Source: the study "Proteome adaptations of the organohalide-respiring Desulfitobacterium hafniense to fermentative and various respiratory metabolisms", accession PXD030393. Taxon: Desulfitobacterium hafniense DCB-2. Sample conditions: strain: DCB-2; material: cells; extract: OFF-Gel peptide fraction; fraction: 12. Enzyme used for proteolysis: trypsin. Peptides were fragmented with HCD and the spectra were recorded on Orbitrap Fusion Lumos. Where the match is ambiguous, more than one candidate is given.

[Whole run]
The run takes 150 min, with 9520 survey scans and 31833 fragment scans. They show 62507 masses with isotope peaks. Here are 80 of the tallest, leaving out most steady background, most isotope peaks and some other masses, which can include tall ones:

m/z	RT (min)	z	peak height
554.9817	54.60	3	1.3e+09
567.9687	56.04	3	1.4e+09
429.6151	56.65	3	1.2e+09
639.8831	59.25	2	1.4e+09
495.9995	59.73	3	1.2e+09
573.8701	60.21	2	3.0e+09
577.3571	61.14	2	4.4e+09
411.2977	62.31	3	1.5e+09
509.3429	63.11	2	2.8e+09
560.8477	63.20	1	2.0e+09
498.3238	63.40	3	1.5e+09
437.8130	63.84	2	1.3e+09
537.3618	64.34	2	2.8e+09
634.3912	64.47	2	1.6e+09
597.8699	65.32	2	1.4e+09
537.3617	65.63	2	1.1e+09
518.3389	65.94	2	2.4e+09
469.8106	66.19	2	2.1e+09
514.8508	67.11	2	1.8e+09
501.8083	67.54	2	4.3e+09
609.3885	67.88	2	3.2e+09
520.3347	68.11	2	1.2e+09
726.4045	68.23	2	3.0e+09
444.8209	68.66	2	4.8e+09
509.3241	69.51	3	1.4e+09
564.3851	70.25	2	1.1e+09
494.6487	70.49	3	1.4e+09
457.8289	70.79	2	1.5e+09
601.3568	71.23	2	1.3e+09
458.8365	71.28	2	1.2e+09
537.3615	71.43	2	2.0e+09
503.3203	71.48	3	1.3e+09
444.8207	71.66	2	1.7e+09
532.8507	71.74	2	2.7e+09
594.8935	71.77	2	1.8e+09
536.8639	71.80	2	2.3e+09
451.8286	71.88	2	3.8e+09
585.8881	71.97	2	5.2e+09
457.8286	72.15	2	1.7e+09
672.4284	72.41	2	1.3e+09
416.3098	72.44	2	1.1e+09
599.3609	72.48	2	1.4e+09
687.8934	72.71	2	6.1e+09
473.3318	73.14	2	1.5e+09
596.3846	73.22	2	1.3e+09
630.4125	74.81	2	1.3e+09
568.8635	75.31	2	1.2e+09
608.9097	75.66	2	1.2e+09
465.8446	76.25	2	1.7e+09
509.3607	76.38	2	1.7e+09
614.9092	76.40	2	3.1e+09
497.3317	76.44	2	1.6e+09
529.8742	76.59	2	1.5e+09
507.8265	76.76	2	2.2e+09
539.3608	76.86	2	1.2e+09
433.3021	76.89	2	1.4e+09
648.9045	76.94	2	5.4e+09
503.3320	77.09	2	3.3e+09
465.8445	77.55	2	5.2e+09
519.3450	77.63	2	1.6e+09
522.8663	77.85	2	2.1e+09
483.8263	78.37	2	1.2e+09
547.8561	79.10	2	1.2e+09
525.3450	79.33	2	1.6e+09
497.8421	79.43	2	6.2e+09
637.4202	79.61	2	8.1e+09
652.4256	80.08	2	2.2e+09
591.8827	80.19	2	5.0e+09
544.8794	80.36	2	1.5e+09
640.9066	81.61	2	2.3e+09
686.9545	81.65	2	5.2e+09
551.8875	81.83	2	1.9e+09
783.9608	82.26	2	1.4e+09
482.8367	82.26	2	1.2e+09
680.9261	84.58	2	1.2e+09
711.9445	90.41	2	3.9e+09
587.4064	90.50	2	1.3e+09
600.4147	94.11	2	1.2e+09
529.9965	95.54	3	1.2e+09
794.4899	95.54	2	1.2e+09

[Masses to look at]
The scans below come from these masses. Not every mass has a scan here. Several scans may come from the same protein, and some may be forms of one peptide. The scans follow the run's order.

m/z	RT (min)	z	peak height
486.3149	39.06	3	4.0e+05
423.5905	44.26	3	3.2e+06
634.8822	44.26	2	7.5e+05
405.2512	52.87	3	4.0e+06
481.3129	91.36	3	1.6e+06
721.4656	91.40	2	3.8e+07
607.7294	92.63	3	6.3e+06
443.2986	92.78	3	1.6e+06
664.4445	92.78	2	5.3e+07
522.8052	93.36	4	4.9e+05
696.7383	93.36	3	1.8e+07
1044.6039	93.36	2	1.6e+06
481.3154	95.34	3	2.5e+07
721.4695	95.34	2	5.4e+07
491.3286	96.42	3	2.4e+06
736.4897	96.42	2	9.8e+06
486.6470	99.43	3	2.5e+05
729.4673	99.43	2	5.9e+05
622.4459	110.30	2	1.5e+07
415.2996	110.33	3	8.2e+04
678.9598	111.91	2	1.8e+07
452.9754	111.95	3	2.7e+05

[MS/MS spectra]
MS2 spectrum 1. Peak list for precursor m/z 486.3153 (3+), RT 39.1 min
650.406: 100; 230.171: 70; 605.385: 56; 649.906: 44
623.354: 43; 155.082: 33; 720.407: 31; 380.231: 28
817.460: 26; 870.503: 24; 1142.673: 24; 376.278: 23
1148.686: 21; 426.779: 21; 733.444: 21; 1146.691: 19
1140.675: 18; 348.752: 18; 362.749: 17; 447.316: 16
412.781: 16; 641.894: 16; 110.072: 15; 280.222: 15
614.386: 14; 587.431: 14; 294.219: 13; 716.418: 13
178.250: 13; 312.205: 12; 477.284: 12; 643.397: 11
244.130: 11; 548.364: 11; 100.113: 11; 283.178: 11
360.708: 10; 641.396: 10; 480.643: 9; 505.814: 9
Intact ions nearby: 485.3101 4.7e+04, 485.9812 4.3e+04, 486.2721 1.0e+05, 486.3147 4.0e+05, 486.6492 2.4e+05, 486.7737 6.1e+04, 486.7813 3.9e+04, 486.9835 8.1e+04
Best hit: [+229.1629]-K[+229.1629]HQGTAK[+229.1629]
Confidence: high, 99%
From: Ribonuclease 3 (rnc, B8FRR9)
Fragment assignments:
imm. H	110.072
cleaved tag	230.171
b1++	294.219
b2++	362.749
y1	376.278
b3++	426.779
y2	447.316
precursor-NH3+++	480.643
b5++	505.814
y3	548.364
b1	587.431
y4	605.385
y5-NH3	716.418
y5	733.444
y6	870.503

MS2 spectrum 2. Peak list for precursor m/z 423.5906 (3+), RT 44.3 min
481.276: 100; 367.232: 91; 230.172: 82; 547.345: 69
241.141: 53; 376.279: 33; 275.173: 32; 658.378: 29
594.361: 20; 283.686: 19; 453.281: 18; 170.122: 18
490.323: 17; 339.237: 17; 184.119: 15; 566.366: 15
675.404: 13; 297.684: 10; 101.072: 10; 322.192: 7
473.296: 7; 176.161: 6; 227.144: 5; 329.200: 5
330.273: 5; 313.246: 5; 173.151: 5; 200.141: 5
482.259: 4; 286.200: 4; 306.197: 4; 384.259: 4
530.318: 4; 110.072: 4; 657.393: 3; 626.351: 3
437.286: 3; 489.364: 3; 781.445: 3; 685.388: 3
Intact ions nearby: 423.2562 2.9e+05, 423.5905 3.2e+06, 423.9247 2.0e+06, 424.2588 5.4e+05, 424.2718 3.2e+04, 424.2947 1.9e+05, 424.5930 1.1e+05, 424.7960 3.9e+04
Best hit: [+229.1629]-HNLQGNK[+229.1629]
Confidence: high, 99%
From: Ribonuclease 3 (rnc, B8FRR9)
Fragment assignments:
imm. Q	101.072
imm. H	110.072
b1++	184.119
cleaved tag	230.172
b2++	241.141
b3++	297.684
a1	339.237
b1	367.232
y1	376.279
a2	453.281
y2-NH3	473.296
b2	481.276
y2	490.323
y3-NH3	530.318
y3	547.345
a3	566.366
b3	594.361
y4-H2O	657.393
y4-NH3	658.378
y4	675.404

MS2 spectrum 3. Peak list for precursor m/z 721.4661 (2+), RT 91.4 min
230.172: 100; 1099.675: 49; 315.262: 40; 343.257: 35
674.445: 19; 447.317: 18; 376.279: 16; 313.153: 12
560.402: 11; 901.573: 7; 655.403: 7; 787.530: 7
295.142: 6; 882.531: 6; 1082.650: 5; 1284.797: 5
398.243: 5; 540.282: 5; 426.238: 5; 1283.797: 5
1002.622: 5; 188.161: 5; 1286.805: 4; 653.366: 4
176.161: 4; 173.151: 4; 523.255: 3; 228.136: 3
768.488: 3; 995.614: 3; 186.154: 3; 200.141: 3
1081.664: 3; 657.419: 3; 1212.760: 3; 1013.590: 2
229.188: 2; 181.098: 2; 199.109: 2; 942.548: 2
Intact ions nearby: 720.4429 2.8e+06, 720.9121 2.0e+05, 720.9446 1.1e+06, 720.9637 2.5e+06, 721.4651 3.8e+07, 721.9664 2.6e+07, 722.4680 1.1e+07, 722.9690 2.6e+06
Best hit: [+229.1629]-IPTNINLAK[+229.1629]
Confidence: high, 99%
From: GCN5-related N-acetyltransferase (Dhaf_3210, B8G1H7)
Fragment assignments:
PT-H2O internal	181.098
PT internal	199.109
NI-CO internal	200.141
NI internal	228.136
cleaved tag	230.172
PTN-H2O internal	295.142
PTN internal	313.153
a1	315.262
b1	343.257
y1	376.279
PTNI internal	426.238
y2	447.317
PTNIN internal	540.282
y3	560.402
PTNINL internal	653.366
b4	655.403
y4-NH3	657.419
y4	674.445
b5	768.488
y5	787.530
b6	882.531
y6	901.573
b7	995.614
y7	1002.622
y8-H2O	1081.664
y8-NH3	1082.650
y8	1099.675

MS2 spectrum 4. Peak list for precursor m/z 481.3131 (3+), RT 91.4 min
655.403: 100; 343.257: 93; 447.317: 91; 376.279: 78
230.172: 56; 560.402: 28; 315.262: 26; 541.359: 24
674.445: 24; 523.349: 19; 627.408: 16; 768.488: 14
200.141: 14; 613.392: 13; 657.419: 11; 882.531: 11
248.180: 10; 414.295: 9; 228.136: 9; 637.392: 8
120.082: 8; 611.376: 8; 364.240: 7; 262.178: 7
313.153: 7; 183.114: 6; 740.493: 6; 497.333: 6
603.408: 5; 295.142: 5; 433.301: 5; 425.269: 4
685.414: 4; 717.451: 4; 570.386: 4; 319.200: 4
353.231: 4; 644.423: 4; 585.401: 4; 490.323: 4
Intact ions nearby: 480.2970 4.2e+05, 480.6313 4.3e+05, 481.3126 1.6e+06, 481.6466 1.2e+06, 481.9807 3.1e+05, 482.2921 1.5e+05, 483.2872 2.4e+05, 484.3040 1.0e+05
Same neutral mass as scan 3, at another charge and at about the same time. The peaks in common include that scan's b1, b4, b5, b6, y1, y2, y3 and y4.
Best hit: [+229.1629]-IPTNINLAK[+229.1629]
Confidence: high, 99%
From: GCN5-related N-acetyltransferase (Dhaf_3210, B8G1H7)
Fragment assignments:
NI-CO internal	200.141
NI internal	228.136
cleaved tag	230.172
PTN-H2O internal	295.142
PTN internal	313.153
a1	315.262
b1	343.257
y1	376.279
y2	447.317
b3-H2O	523.349
b3	541.359
y3	560.402
a4	627.408
b4-H2O	637.392
b4	655.403
y4-NH3	657.419
y4	674.445
a5	740.493
b5	768.488
b6	882.531

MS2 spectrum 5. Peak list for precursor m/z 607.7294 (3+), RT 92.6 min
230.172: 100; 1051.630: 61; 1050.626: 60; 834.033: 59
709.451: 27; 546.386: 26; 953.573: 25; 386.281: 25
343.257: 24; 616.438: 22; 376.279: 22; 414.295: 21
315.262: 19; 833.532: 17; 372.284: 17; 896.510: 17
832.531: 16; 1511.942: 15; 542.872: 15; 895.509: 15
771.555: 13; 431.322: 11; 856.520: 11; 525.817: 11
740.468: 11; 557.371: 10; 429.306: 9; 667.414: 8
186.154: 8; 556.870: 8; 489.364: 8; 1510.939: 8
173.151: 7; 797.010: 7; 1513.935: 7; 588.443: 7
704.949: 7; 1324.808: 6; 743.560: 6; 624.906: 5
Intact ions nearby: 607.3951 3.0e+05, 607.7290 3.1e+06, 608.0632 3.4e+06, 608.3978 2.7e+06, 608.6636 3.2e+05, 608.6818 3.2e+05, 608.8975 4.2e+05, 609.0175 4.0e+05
Best hit: [+229.1629]-IAK[+229.1629]PPFYGLK[+229.1629]
Confidence: high, 99%
From: Fumarate reductase/succinate dehydrogenase flavoprotein domain protein (Dhaf_2507, B8FUC1)
Fragment assignments:
cleaved tag	230.172
a1	315.262
b1	343.257
y1	376.279
b3++	386.281
b2	414.295
y2	489.364
y7++	525.817
y3	546.386
b6++	556.870
b6++ isotope	557.371
y4	709.451
a3	743.560
b3	771.555
y5	856.520
y6	953.573
y7	1050.626
y7 isotope	1051.630

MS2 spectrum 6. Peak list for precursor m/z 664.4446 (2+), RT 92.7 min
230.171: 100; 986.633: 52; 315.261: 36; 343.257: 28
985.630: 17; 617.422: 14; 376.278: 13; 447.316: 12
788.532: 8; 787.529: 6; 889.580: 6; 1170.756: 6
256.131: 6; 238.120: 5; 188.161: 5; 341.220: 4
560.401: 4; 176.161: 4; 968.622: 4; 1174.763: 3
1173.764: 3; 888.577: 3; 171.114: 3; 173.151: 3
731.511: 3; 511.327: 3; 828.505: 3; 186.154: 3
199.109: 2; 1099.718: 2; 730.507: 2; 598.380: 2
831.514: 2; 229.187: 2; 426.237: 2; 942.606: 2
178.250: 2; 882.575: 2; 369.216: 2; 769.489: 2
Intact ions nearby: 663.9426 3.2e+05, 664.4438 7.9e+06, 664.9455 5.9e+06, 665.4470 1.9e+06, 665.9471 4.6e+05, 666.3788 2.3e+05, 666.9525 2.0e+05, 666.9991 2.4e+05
Best hit: [+229.1629]-IPTGIGLAK[+229.1629]
Confidence: high, 99%
From: Ribonuclease 3 (rnc, B8FRR9)
Fragment assignments:
cleaved tag	230.171
PTG-H2O internal	238.120
PTG internal	256.131
a1	315.261
GIGL internal	341.220
b1	343.257
PTGI internal	369.216
y1	376.278
PTGIG internal	426.237
y2	447.316
y3	560.401
b4	598.380
y4	617.422
y5	730.507
y6	787.529
y7	888.577
y8	985.630

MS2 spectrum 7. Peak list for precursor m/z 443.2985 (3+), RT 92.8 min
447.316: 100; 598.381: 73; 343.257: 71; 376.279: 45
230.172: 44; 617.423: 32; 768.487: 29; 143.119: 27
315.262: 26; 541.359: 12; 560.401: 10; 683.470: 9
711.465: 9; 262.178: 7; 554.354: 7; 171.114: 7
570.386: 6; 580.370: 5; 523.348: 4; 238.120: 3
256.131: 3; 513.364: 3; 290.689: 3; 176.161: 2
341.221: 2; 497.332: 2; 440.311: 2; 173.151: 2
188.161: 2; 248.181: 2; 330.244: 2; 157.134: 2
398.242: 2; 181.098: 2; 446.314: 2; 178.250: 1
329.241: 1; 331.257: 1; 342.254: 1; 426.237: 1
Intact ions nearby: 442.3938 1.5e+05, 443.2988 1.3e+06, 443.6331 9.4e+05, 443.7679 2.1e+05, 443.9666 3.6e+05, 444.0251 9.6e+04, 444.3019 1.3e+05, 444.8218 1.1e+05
Same neutral mass as scan 6, at another charge and at about the same time. Recurring here: that scan's b1, b4, y1, y2, y3 and y4.
Best hit: [+229.1629]-IPTGIGLAK[+229.1629]
Confidence: high, 99%
From: Ribonuclease 3 (rnc, B8FRR9)
Fragment assignments:
GI-CO internal	143.119
GI internal	171.114
cleaved tag	230.172
PTG-H2O internal	238.120
PTG internal	256.131
a1	315.262
GIGL internal	341.221
b1	343.257
y1	376.279
PTGIG internal	426.237
b2	440.311
y2	447.316
a3	513.364
b3-H2O	523.348
b3	541.359
y3	560.401
a4	570.386
b4-H2O	580.370
b4	598.381
y4	617.423
a5	683.470
b5	711.465
b6	768.487

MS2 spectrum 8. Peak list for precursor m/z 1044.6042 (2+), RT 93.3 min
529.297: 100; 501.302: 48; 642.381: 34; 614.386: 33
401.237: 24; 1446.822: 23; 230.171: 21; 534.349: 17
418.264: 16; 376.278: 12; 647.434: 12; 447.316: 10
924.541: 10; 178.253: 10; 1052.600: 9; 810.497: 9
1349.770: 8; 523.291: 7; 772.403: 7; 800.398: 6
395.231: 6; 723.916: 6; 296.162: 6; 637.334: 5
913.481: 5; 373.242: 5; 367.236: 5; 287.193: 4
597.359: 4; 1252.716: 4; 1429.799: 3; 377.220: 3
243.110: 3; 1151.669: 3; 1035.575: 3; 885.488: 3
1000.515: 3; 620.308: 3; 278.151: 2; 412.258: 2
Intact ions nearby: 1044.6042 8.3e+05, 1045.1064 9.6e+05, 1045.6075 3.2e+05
Best hit: [+229.1629]-GNQIPPTVQNYLSAK[+229.1629]
Confidence: high, 99%
From: Ig domain protein (Dhaf_4481, B8FWI4)
Fragment assignments:
cleaved tag	230.171
NQ internal	243.110
PPT-H2O internal	278.151
b1	287.193
PPT internal	296.162
a2	373.242
y1	376.278
PPTV internal	395.231
b2	401.237
y2	447.316
a3	501.302
PPTVQ internal	523.291
b3	529.297
y3	534.349
a4	614.386
PPTVQN internal	637.334
b4	642.381
y4	647.434
y11++	723.916
y5	810.497
y6	924.541
y7-NH3	1035.575
y7	1052.600
y8	1151.669
y9	1252.716
y10	1349.770
y11-NH3	1429.799
y11	1446.822

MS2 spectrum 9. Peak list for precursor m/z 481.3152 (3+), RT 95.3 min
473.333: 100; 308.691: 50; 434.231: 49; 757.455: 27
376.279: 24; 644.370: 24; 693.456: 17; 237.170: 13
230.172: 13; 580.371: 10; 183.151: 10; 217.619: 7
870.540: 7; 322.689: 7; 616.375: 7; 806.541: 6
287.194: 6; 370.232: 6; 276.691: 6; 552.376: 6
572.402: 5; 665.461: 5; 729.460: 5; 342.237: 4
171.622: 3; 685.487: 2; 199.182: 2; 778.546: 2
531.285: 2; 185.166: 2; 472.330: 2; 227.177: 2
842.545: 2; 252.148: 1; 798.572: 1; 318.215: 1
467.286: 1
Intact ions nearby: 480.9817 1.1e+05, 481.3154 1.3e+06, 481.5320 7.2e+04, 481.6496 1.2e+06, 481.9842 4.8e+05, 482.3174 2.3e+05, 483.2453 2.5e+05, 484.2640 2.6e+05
Best hit: [+229.1629]-GM[+15.9949]PILLVPK[+229.1629]
Confidence: high, 99%
From: Ig domain protein (Dhaf_4481, B8FWI4)
Fragment assignments:
IL-CO internal	199.182
IL internal	227.177
cleaved tag	230.172
y2++	237.170
b1	287.194
b2-CH4SO	370.232
y1	376.279
b2	434.231
b3-CH4SO	467.286
y2	473.333
b3	531.285
y3	572.402
b4-CH4SO	580.371
a4	616.375
b4	644.370
y4	685.487
b5-CH4SO	693.456
a5	729.460
b5	757.455
y5	798.572
b6-CH4SO	806.541
a6	842.545
b6	870.540

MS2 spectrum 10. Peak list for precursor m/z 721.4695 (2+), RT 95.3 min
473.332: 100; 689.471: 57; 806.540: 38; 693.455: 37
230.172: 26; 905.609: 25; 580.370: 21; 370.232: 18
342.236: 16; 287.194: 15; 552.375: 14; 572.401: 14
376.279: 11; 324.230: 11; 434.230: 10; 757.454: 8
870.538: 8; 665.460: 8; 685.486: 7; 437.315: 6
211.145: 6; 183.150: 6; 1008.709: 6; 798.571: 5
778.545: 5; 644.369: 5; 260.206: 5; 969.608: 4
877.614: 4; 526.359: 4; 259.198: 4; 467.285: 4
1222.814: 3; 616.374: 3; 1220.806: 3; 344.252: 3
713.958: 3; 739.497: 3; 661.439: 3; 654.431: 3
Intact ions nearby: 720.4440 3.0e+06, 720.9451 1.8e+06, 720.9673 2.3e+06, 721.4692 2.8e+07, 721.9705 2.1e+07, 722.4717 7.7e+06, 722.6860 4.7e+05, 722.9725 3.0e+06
The same neutral mass as scan 9, in a different charge state and at about the same time. Shared peaks include scan 9's b4, b5, b6, y1, y2, y3, y4 and y5.
Best hit: [+229.1629]-GM[+15.9949]PILLVPK[+229.1629]
Confidence: high, 99%
From: Ig domain protein (Dhaf_4481, B8FWI4)
Fragment assignments:
cleaved tag	230.172
a1	259.198
b1	287.194
PIL internal	324.230
b2-CH4SO	370.232
y1	376.279
b2	434.230
PILL internal	437.315
b3-CH4SO	467.285
y2	473.332
y3	572.401
b4-CH4SO	580.370
a4	616.374
b4	644.369
y4	685.486
precursor-CH4SO++	689.471
b5-CH4SO	693.455
b5	757.454
y5	798.571
b6-CH4SO	806.540
b6	870.538
b7-CH4SO	905.609
b7	969.608
y7	1008.709

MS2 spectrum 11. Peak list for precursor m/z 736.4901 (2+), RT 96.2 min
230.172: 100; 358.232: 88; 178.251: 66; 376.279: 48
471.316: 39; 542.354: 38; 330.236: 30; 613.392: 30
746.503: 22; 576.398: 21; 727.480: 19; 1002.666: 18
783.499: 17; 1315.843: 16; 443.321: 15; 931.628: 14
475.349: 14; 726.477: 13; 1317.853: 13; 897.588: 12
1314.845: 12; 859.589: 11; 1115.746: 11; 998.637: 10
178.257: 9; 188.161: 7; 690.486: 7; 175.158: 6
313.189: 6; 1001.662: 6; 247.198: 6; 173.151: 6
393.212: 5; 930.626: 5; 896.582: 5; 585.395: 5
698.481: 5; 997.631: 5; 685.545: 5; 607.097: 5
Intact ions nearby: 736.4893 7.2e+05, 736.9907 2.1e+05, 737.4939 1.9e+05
Best hit: [+229.1629]-QIAALGITVK[+229.1629]
Confidence: high, 99%
From: Ig domain protein (Dhaf_4481, B8FWI4)
Fragment assignments:
cleaved tag	230.172
AALG internal	313.189
a1	330.236
b1	358.232
y1	376.279
a2	443.321
b2	471.316
y2	475.349
b3	542.354
y3	576.398
a4	585.395
b4	613.392
a5	698.481
b5	726.477
precursor-H2O++	727.480
y5	746.503
b6	783.499
y6	859.589
b7	896.582
y7	930.626
b8	997.631
y8	1001.662

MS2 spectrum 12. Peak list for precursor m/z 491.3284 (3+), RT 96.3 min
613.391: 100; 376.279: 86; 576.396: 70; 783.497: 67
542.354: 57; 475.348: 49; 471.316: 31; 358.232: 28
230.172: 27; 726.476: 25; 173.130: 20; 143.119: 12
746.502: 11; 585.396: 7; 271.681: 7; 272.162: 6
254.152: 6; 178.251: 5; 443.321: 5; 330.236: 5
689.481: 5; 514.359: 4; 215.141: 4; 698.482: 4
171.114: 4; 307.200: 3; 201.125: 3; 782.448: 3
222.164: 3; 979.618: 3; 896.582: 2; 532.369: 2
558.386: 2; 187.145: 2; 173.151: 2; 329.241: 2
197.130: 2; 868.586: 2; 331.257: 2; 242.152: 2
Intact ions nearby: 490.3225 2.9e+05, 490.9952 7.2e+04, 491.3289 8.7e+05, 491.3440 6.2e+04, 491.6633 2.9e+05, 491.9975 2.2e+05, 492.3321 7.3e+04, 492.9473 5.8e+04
Same neutral mass as scan 11, at another charge and at about the same time. Recurring here: that scan's b4, b5, b6, b7, y1, y2, y3 and y5.
Best hit: [+229.1629]-QIAALGITVK[+229.1629]
Confidence: high, 99%
From: Ig domain protein (Dhaf_4481, B8FWI4)
Fragment assignments:
LG-CO internal	143.119
LG internal	171.114
TV-CO internal	173.130
IT-CO internal	187.145
IT-H2O internal	197.130
TV internal	201.125
IT internal	215.141
cleaved tag	230.172
ALG internal	242.152
GIT-H2O internal	254.152
GIT internal	272.162
a1	330.236
b1	358.232
y1	376.279
a2	443.321
b2	471.316
y2	475.348
a3	514.359
b3	542.354
y3-H2O	558.386
y3	576.396
a4	585.396
b4	613.391
y4	689.481
a5	698.482
b5	726.476
y5	746.502
b6	783.497
a7	868.586
b7	896.582
b8-H2O	979.618

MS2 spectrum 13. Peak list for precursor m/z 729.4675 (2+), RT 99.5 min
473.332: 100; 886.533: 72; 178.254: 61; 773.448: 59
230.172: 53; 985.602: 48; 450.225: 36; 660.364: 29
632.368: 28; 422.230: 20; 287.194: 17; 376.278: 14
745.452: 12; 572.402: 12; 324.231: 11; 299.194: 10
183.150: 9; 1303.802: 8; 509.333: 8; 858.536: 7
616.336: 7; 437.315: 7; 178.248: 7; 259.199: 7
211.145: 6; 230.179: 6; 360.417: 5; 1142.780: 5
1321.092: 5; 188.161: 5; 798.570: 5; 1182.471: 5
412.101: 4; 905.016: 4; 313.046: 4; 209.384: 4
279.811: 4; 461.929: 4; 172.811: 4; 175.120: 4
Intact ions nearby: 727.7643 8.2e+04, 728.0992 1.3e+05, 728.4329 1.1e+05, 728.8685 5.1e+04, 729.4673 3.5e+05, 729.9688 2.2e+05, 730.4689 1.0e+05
Against scan 10, this peptide measures about 16.00 Da heavier. The peaks in common include scan 10's b1, y1, y2, y3 and y5. Shifted by that mass: scan 10's b2 to 450.225, b4 to 660.364, b5 to 773.448, b6 to 886.533, b7 to 985.602.
Best hit: [+229.1629]-GM[+31.9898]PILLVPK[+229.1629]
Confidence: fairly high, 90%
From: Ig domain protein (Dhaf_4481, B8FWI4)
Fragment assignments:
PI-CO internal	183.150
PI internal	211.145
cleaved tag	230.172
a1	259.199
b1	287.194
PIL internal	324.231
y1	376.278
a2	422.230
PILL internal	437.315
b2	450.225
y2	473.332
y3	572.402
a4	632.368
b4	660.364
a5	745.452
b5	773.448
y5	798.570
a6	858.536
b6	886.533
b7	985.602

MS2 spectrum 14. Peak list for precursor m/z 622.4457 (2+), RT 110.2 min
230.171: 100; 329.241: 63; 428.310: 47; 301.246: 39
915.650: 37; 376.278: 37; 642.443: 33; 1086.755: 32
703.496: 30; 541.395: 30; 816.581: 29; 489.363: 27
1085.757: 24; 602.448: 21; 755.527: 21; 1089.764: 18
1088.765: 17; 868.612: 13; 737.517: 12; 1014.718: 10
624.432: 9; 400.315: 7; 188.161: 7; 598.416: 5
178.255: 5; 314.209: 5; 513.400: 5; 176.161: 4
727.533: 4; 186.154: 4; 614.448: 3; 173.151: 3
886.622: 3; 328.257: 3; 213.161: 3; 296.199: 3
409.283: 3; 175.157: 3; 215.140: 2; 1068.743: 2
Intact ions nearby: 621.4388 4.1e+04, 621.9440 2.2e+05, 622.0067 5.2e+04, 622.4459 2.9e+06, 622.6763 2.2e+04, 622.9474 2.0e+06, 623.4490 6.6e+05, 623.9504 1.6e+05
Best hit: [+229.1629]-VVLTLLK[+229.1629]
Confidence: high, 99%
From: Ribonuclease 3 (rnc, B8FRR9)
Fragment assignments:
VL internal	213.161
LT internal	215.140
cleaved tag	230.171
VLT-H2O internal	296.199
a1	301.246
VLT internal	314.209
b1	329.241
y1	376.278
a2	400.315
b2	428.310
y2	489.363
a3	513.400
b3	541.395
y3	602.448
a4	614.448
b4-H2O	624.432
b4	642.443
y4	703.496
a5	727.533
b5-H2O	737.517
b5	755.527
y5	816.581
b6	868.612
y6	915.650

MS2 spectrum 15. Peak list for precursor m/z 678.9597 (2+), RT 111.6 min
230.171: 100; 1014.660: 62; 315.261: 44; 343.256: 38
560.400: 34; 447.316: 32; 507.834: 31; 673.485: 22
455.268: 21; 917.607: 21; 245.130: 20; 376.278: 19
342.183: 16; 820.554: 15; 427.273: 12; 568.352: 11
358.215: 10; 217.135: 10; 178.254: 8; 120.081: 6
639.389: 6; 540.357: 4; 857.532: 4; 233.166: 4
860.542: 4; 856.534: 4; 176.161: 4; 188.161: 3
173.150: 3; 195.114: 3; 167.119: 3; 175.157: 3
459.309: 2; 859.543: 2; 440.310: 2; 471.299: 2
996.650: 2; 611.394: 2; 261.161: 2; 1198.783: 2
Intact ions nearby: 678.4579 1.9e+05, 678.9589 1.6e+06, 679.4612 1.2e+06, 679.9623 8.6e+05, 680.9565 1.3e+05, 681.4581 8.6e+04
Best hit: [+229.1629]-IPPFIIAK[+229.1629]
Confidence: high, 99%
From: Uncharacterized protein (Dhaf_2823, B8FXC8)
Fragment assignments:
imm. F	120.081
PP-CO internal	167.119
PP internal	195.114
PF-CO internal	217.135
cleaved tag	230.171
FI-CO internal	233.166
PF internal	245.130
FI internal	261.161
a1	315.261
PPF internal	342.183
b1	343.256
PFI internal	358.215
y1	376.278
b2	440.310
y2	447.316
PPFI internal	455.268
y6++	459.309
PFII internal	471.299
y7++	507.834
y3	560.400
PPFII internal	568.352
PPFIIA internal	639.389
y4	673.485
y5	820.554
y6	917.607
y7	1014.660

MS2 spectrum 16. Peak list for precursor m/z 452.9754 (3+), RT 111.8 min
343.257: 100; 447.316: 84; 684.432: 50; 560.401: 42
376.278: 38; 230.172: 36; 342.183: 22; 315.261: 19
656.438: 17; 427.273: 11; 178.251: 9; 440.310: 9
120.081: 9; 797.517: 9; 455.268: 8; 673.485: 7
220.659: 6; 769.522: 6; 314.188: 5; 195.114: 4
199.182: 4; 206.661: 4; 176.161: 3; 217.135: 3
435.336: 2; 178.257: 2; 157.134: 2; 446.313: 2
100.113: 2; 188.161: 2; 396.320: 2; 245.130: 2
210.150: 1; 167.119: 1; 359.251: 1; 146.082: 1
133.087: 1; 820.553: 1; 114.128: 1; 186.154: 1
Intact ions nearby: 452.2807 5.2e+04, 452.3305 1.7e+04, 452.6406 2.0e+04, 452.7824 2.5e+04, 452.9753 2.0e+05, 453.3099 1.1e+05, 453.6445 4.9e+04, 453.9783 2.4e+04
Same neutral mass as scan 15, at another charge and at about the same time. Recurring here: scan 15's b1, b2, y1, y2, y3, y4 and y5.
Best hit: [+229.1629]-IPPFIIAK[+229.1629]
Confidence: high, 99%
From: Uncharacterized protein (Dhaf_2823, B8FXC8)
Fragment assignments:
imm. F	120.081
PP-CO internal	167.119
PP internal	195.114
PF-CO internal	217.135
cleaved tag	230.172
PF internal	245.130
a1	315.261
PPF internal	342.183
b1	343.257
y1-NH3	359.251
y1	376.278
b2	440.310
y2	447.316
PPFI internal	455.268
y3	560.401
a4	656.438
y4	673.485
b4	684.432
a5	769.522
b5	797.517
y5	820.553

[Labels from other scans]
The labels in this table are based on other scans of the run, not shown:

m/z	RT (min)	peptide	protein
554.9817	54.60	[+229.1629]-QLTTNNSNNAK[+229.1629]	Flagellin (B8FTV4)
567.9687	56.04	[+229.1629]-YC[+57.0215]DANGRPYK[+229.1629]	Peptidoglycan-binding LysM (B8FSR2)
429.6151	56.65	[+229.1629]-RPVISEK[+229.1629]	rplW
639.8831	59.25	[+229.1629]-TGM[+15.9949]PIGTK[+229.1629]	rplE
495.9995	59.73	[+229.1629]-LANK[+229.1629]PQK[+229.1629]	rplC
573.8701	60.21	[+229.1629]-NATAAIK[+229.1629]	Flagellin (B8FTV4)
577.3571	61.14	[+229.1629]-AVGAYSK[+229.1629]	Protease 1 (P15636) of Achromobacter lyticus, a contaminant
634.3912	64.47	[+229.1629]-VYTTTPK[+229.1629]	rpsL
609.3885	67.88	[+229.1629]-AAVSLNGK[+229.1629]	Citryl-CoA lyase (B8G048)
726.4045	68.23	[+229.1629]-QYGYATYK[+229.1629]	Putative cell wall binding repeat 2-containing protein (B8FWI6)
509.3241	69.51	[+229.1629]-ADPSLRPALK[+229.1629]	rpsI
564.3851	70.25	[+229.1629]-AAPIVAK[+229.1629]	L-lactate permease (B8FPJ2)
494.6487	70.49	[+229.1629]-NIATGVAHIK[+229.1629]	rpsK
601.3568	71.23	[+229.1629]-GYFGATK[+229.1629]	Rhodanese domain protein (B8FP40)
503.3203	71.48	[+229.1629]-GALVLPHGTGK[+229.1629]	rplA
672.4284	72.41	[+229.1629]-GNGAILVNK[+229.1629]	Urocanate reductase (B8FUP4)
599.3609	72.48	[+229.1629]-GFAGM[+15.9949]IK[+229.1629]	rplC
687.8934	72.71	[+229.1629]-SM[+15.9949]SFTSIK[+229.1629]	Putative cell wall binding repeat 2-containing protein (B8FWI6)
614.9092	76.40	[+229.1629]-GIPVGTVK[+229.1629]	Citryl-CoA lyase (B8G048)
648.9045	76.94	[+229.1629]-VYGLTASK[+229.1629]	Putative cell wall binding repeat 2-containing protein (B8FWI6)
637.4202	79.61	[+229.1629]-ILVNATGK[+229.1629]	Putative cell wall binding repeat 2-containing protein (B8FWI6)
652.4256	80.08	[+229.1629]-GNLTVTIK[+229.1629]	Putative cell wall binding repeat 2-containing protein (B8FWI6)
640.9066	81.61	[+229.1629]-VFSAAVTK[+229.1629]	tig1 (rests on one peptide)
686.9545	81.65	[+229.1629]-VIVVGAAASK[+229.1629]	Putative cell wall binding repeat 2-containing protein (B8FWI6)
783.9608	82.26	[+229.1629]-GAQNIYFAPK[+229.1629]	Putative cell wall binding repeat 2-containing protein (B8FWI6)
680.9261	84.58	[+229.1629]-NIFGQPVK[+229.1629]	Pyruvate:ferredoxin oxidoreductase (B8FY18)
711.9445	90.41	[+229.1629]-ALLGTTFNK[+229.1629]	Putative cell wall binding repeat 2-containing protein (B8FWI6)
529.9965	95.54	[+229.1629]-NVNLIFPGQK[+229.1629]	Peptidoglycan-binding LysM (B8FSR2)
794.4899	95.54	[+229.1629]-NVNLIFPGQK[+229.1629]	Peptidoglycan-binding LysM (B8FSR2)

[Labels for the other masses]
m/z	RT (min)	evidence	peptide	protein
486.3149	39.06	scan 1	[+229.1629]-K[+229.1629]HQGTAK[+229.1629]	rnc
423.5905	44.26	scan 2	[+229.1629]-HNLQGNK[+229.1629]	rnc
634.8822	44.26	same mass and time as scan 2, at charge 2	[+229.1629]-HNLQGNK[+229.1629]	rnc
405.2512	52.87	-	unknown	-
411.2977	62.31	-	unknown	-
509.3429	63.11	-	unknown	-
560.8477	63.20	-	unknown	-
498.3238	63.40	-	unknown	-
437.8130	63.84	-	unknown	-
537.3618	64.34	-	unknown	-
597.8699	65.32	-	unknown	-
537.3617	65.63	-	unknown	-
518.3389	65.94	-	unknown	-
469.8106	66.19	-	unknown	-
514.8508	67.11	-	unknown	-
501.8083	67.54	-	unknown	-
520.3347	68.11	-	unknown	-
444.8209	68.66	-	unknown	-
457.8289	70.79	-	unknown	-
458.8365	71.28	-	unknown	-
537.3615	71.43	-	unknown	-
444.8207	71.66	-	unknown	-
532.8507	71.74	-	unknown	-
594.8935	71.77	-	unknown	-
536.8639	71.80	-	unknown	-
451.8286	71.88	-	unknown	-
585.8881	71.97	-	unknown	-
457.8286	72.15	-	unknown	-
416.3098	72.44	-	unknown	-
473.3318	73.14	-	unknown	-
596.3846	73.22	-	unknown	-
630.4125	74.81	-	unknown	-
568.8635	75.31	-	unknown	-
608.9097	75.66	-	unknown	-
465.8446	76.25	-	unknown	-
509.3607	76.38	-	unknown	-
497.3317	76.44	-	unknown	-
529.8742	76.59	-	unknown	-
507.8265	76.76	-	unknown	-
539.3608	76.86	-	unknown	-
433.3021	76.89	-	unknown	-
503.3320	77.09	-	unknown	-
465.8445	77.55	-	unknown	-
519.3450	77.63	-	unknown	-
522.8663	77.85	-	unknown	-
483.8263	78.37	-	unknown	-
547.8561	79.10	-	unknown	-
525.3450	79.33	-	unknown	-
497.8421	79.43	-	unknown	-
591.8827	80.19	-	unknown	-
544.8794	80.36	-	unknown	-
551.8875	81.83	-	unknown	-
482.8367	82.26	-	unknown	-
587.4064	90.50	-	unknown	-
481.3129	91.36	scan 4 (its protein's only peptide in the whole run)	[+229.1629]-IPTNINLAK[+229.1629]	GCN5-related N-acetyltransferase (B8G1H7) (rests on one peptide)
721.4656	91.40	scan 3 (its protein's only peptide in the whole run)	[+229.1629]-IPTNINLAK[+229.1629]	GCN5-related N-acetyltransferase (B8G1H7) (rests on one peptide)
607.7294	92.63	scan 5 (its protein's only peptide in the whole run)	[+229.1629]-IAK[+229.1629]PPFYGLK[+229.1629]	Fumarate reductase/succinate dehydrogenase flavoprotein domain protein (B8FUC1) (rests on one peptide)
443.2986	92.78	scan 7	[+229.1629]-IPTGIGLAK[+229.1629]	rnc
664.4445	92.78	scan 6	[+229.1629]-IPTGIGLAK[+229.1629]	rnc
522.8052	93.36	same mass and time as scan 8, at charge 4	[+229.1629]-GNQIPPTVQNYLSAK[+229.1629]	Ig domain protein (B8FWI4)
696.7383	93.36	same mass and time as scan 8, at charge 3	[+229.1629]-GNQIPPTVQNYLSAK[+229.1629]	Ig domain protein (B8FWI4)
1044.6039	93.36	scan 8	[+229.1629]-GNQIPPTVQNYLSAK[+229.1629]	Ig domain protein (B8FWI4)
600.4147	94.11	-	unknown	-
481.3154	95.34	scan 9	[+229.1629]-GM[+15.9949]PILLVPK[+229.1629]	Ig domain protein (B8FWI4)
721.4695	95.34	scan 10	[+229.1629]-GM[+15.9949]PILLVPK[+229.1629]	Ig domain protein (B8FWI4)
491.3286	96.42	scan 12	[+229.1629]-QIAALGITVK[+229.1629]	Ig domain protein (B8FWI4)
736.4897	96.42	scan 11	[+229.1629]-QIAALGITVK[+229.1629]	Ig domain protein (B8FWI4)
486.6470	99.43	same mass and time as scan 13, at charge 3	[+229.1629]-GM[+31.9898]PILLVPK[+229.1629]	Ig domain protein (B8FWI4)
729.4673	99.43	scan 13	[+229.1629]-GM[+31.9898]PILLVPK[+229.1629]	Ig domain protein (B8FWI4)
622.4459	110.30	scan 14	[+229.1629]-VVLTLLK[+229.1629]	rnc
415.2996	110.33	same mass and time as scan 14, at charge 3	[+229.1629]-VVLTLLK[+229.1629]	rnc
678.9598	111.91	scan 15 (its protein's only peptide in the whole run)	[+229.1629]-IPPFIIAK[+229.1629]	Uncharacterized protein (B8FXC8) (rests on one peptide)
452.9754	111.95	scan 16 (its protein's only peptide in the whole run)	[+229.1629]-IPPFIIAK[+229.1629]	Uncharacterized protein (B8FXC8) (rests on one peptide)

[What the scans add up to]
- Scans 1, 2, 6, 7 and 14: 4 peptides of Ribonuclease 3 (rnc, B8FRR9). These scans cover residues 4-10, 14-20, 32-40 and 171-177 of its 262 residues.
- Scans 8, 9, 10, 11, 12 and 13: 3 peptides of Ig domain protein (Dhaf_4481, B8FWI4). These scans cover residues 123-132, 178-186 and 283-297 of its 637 residues.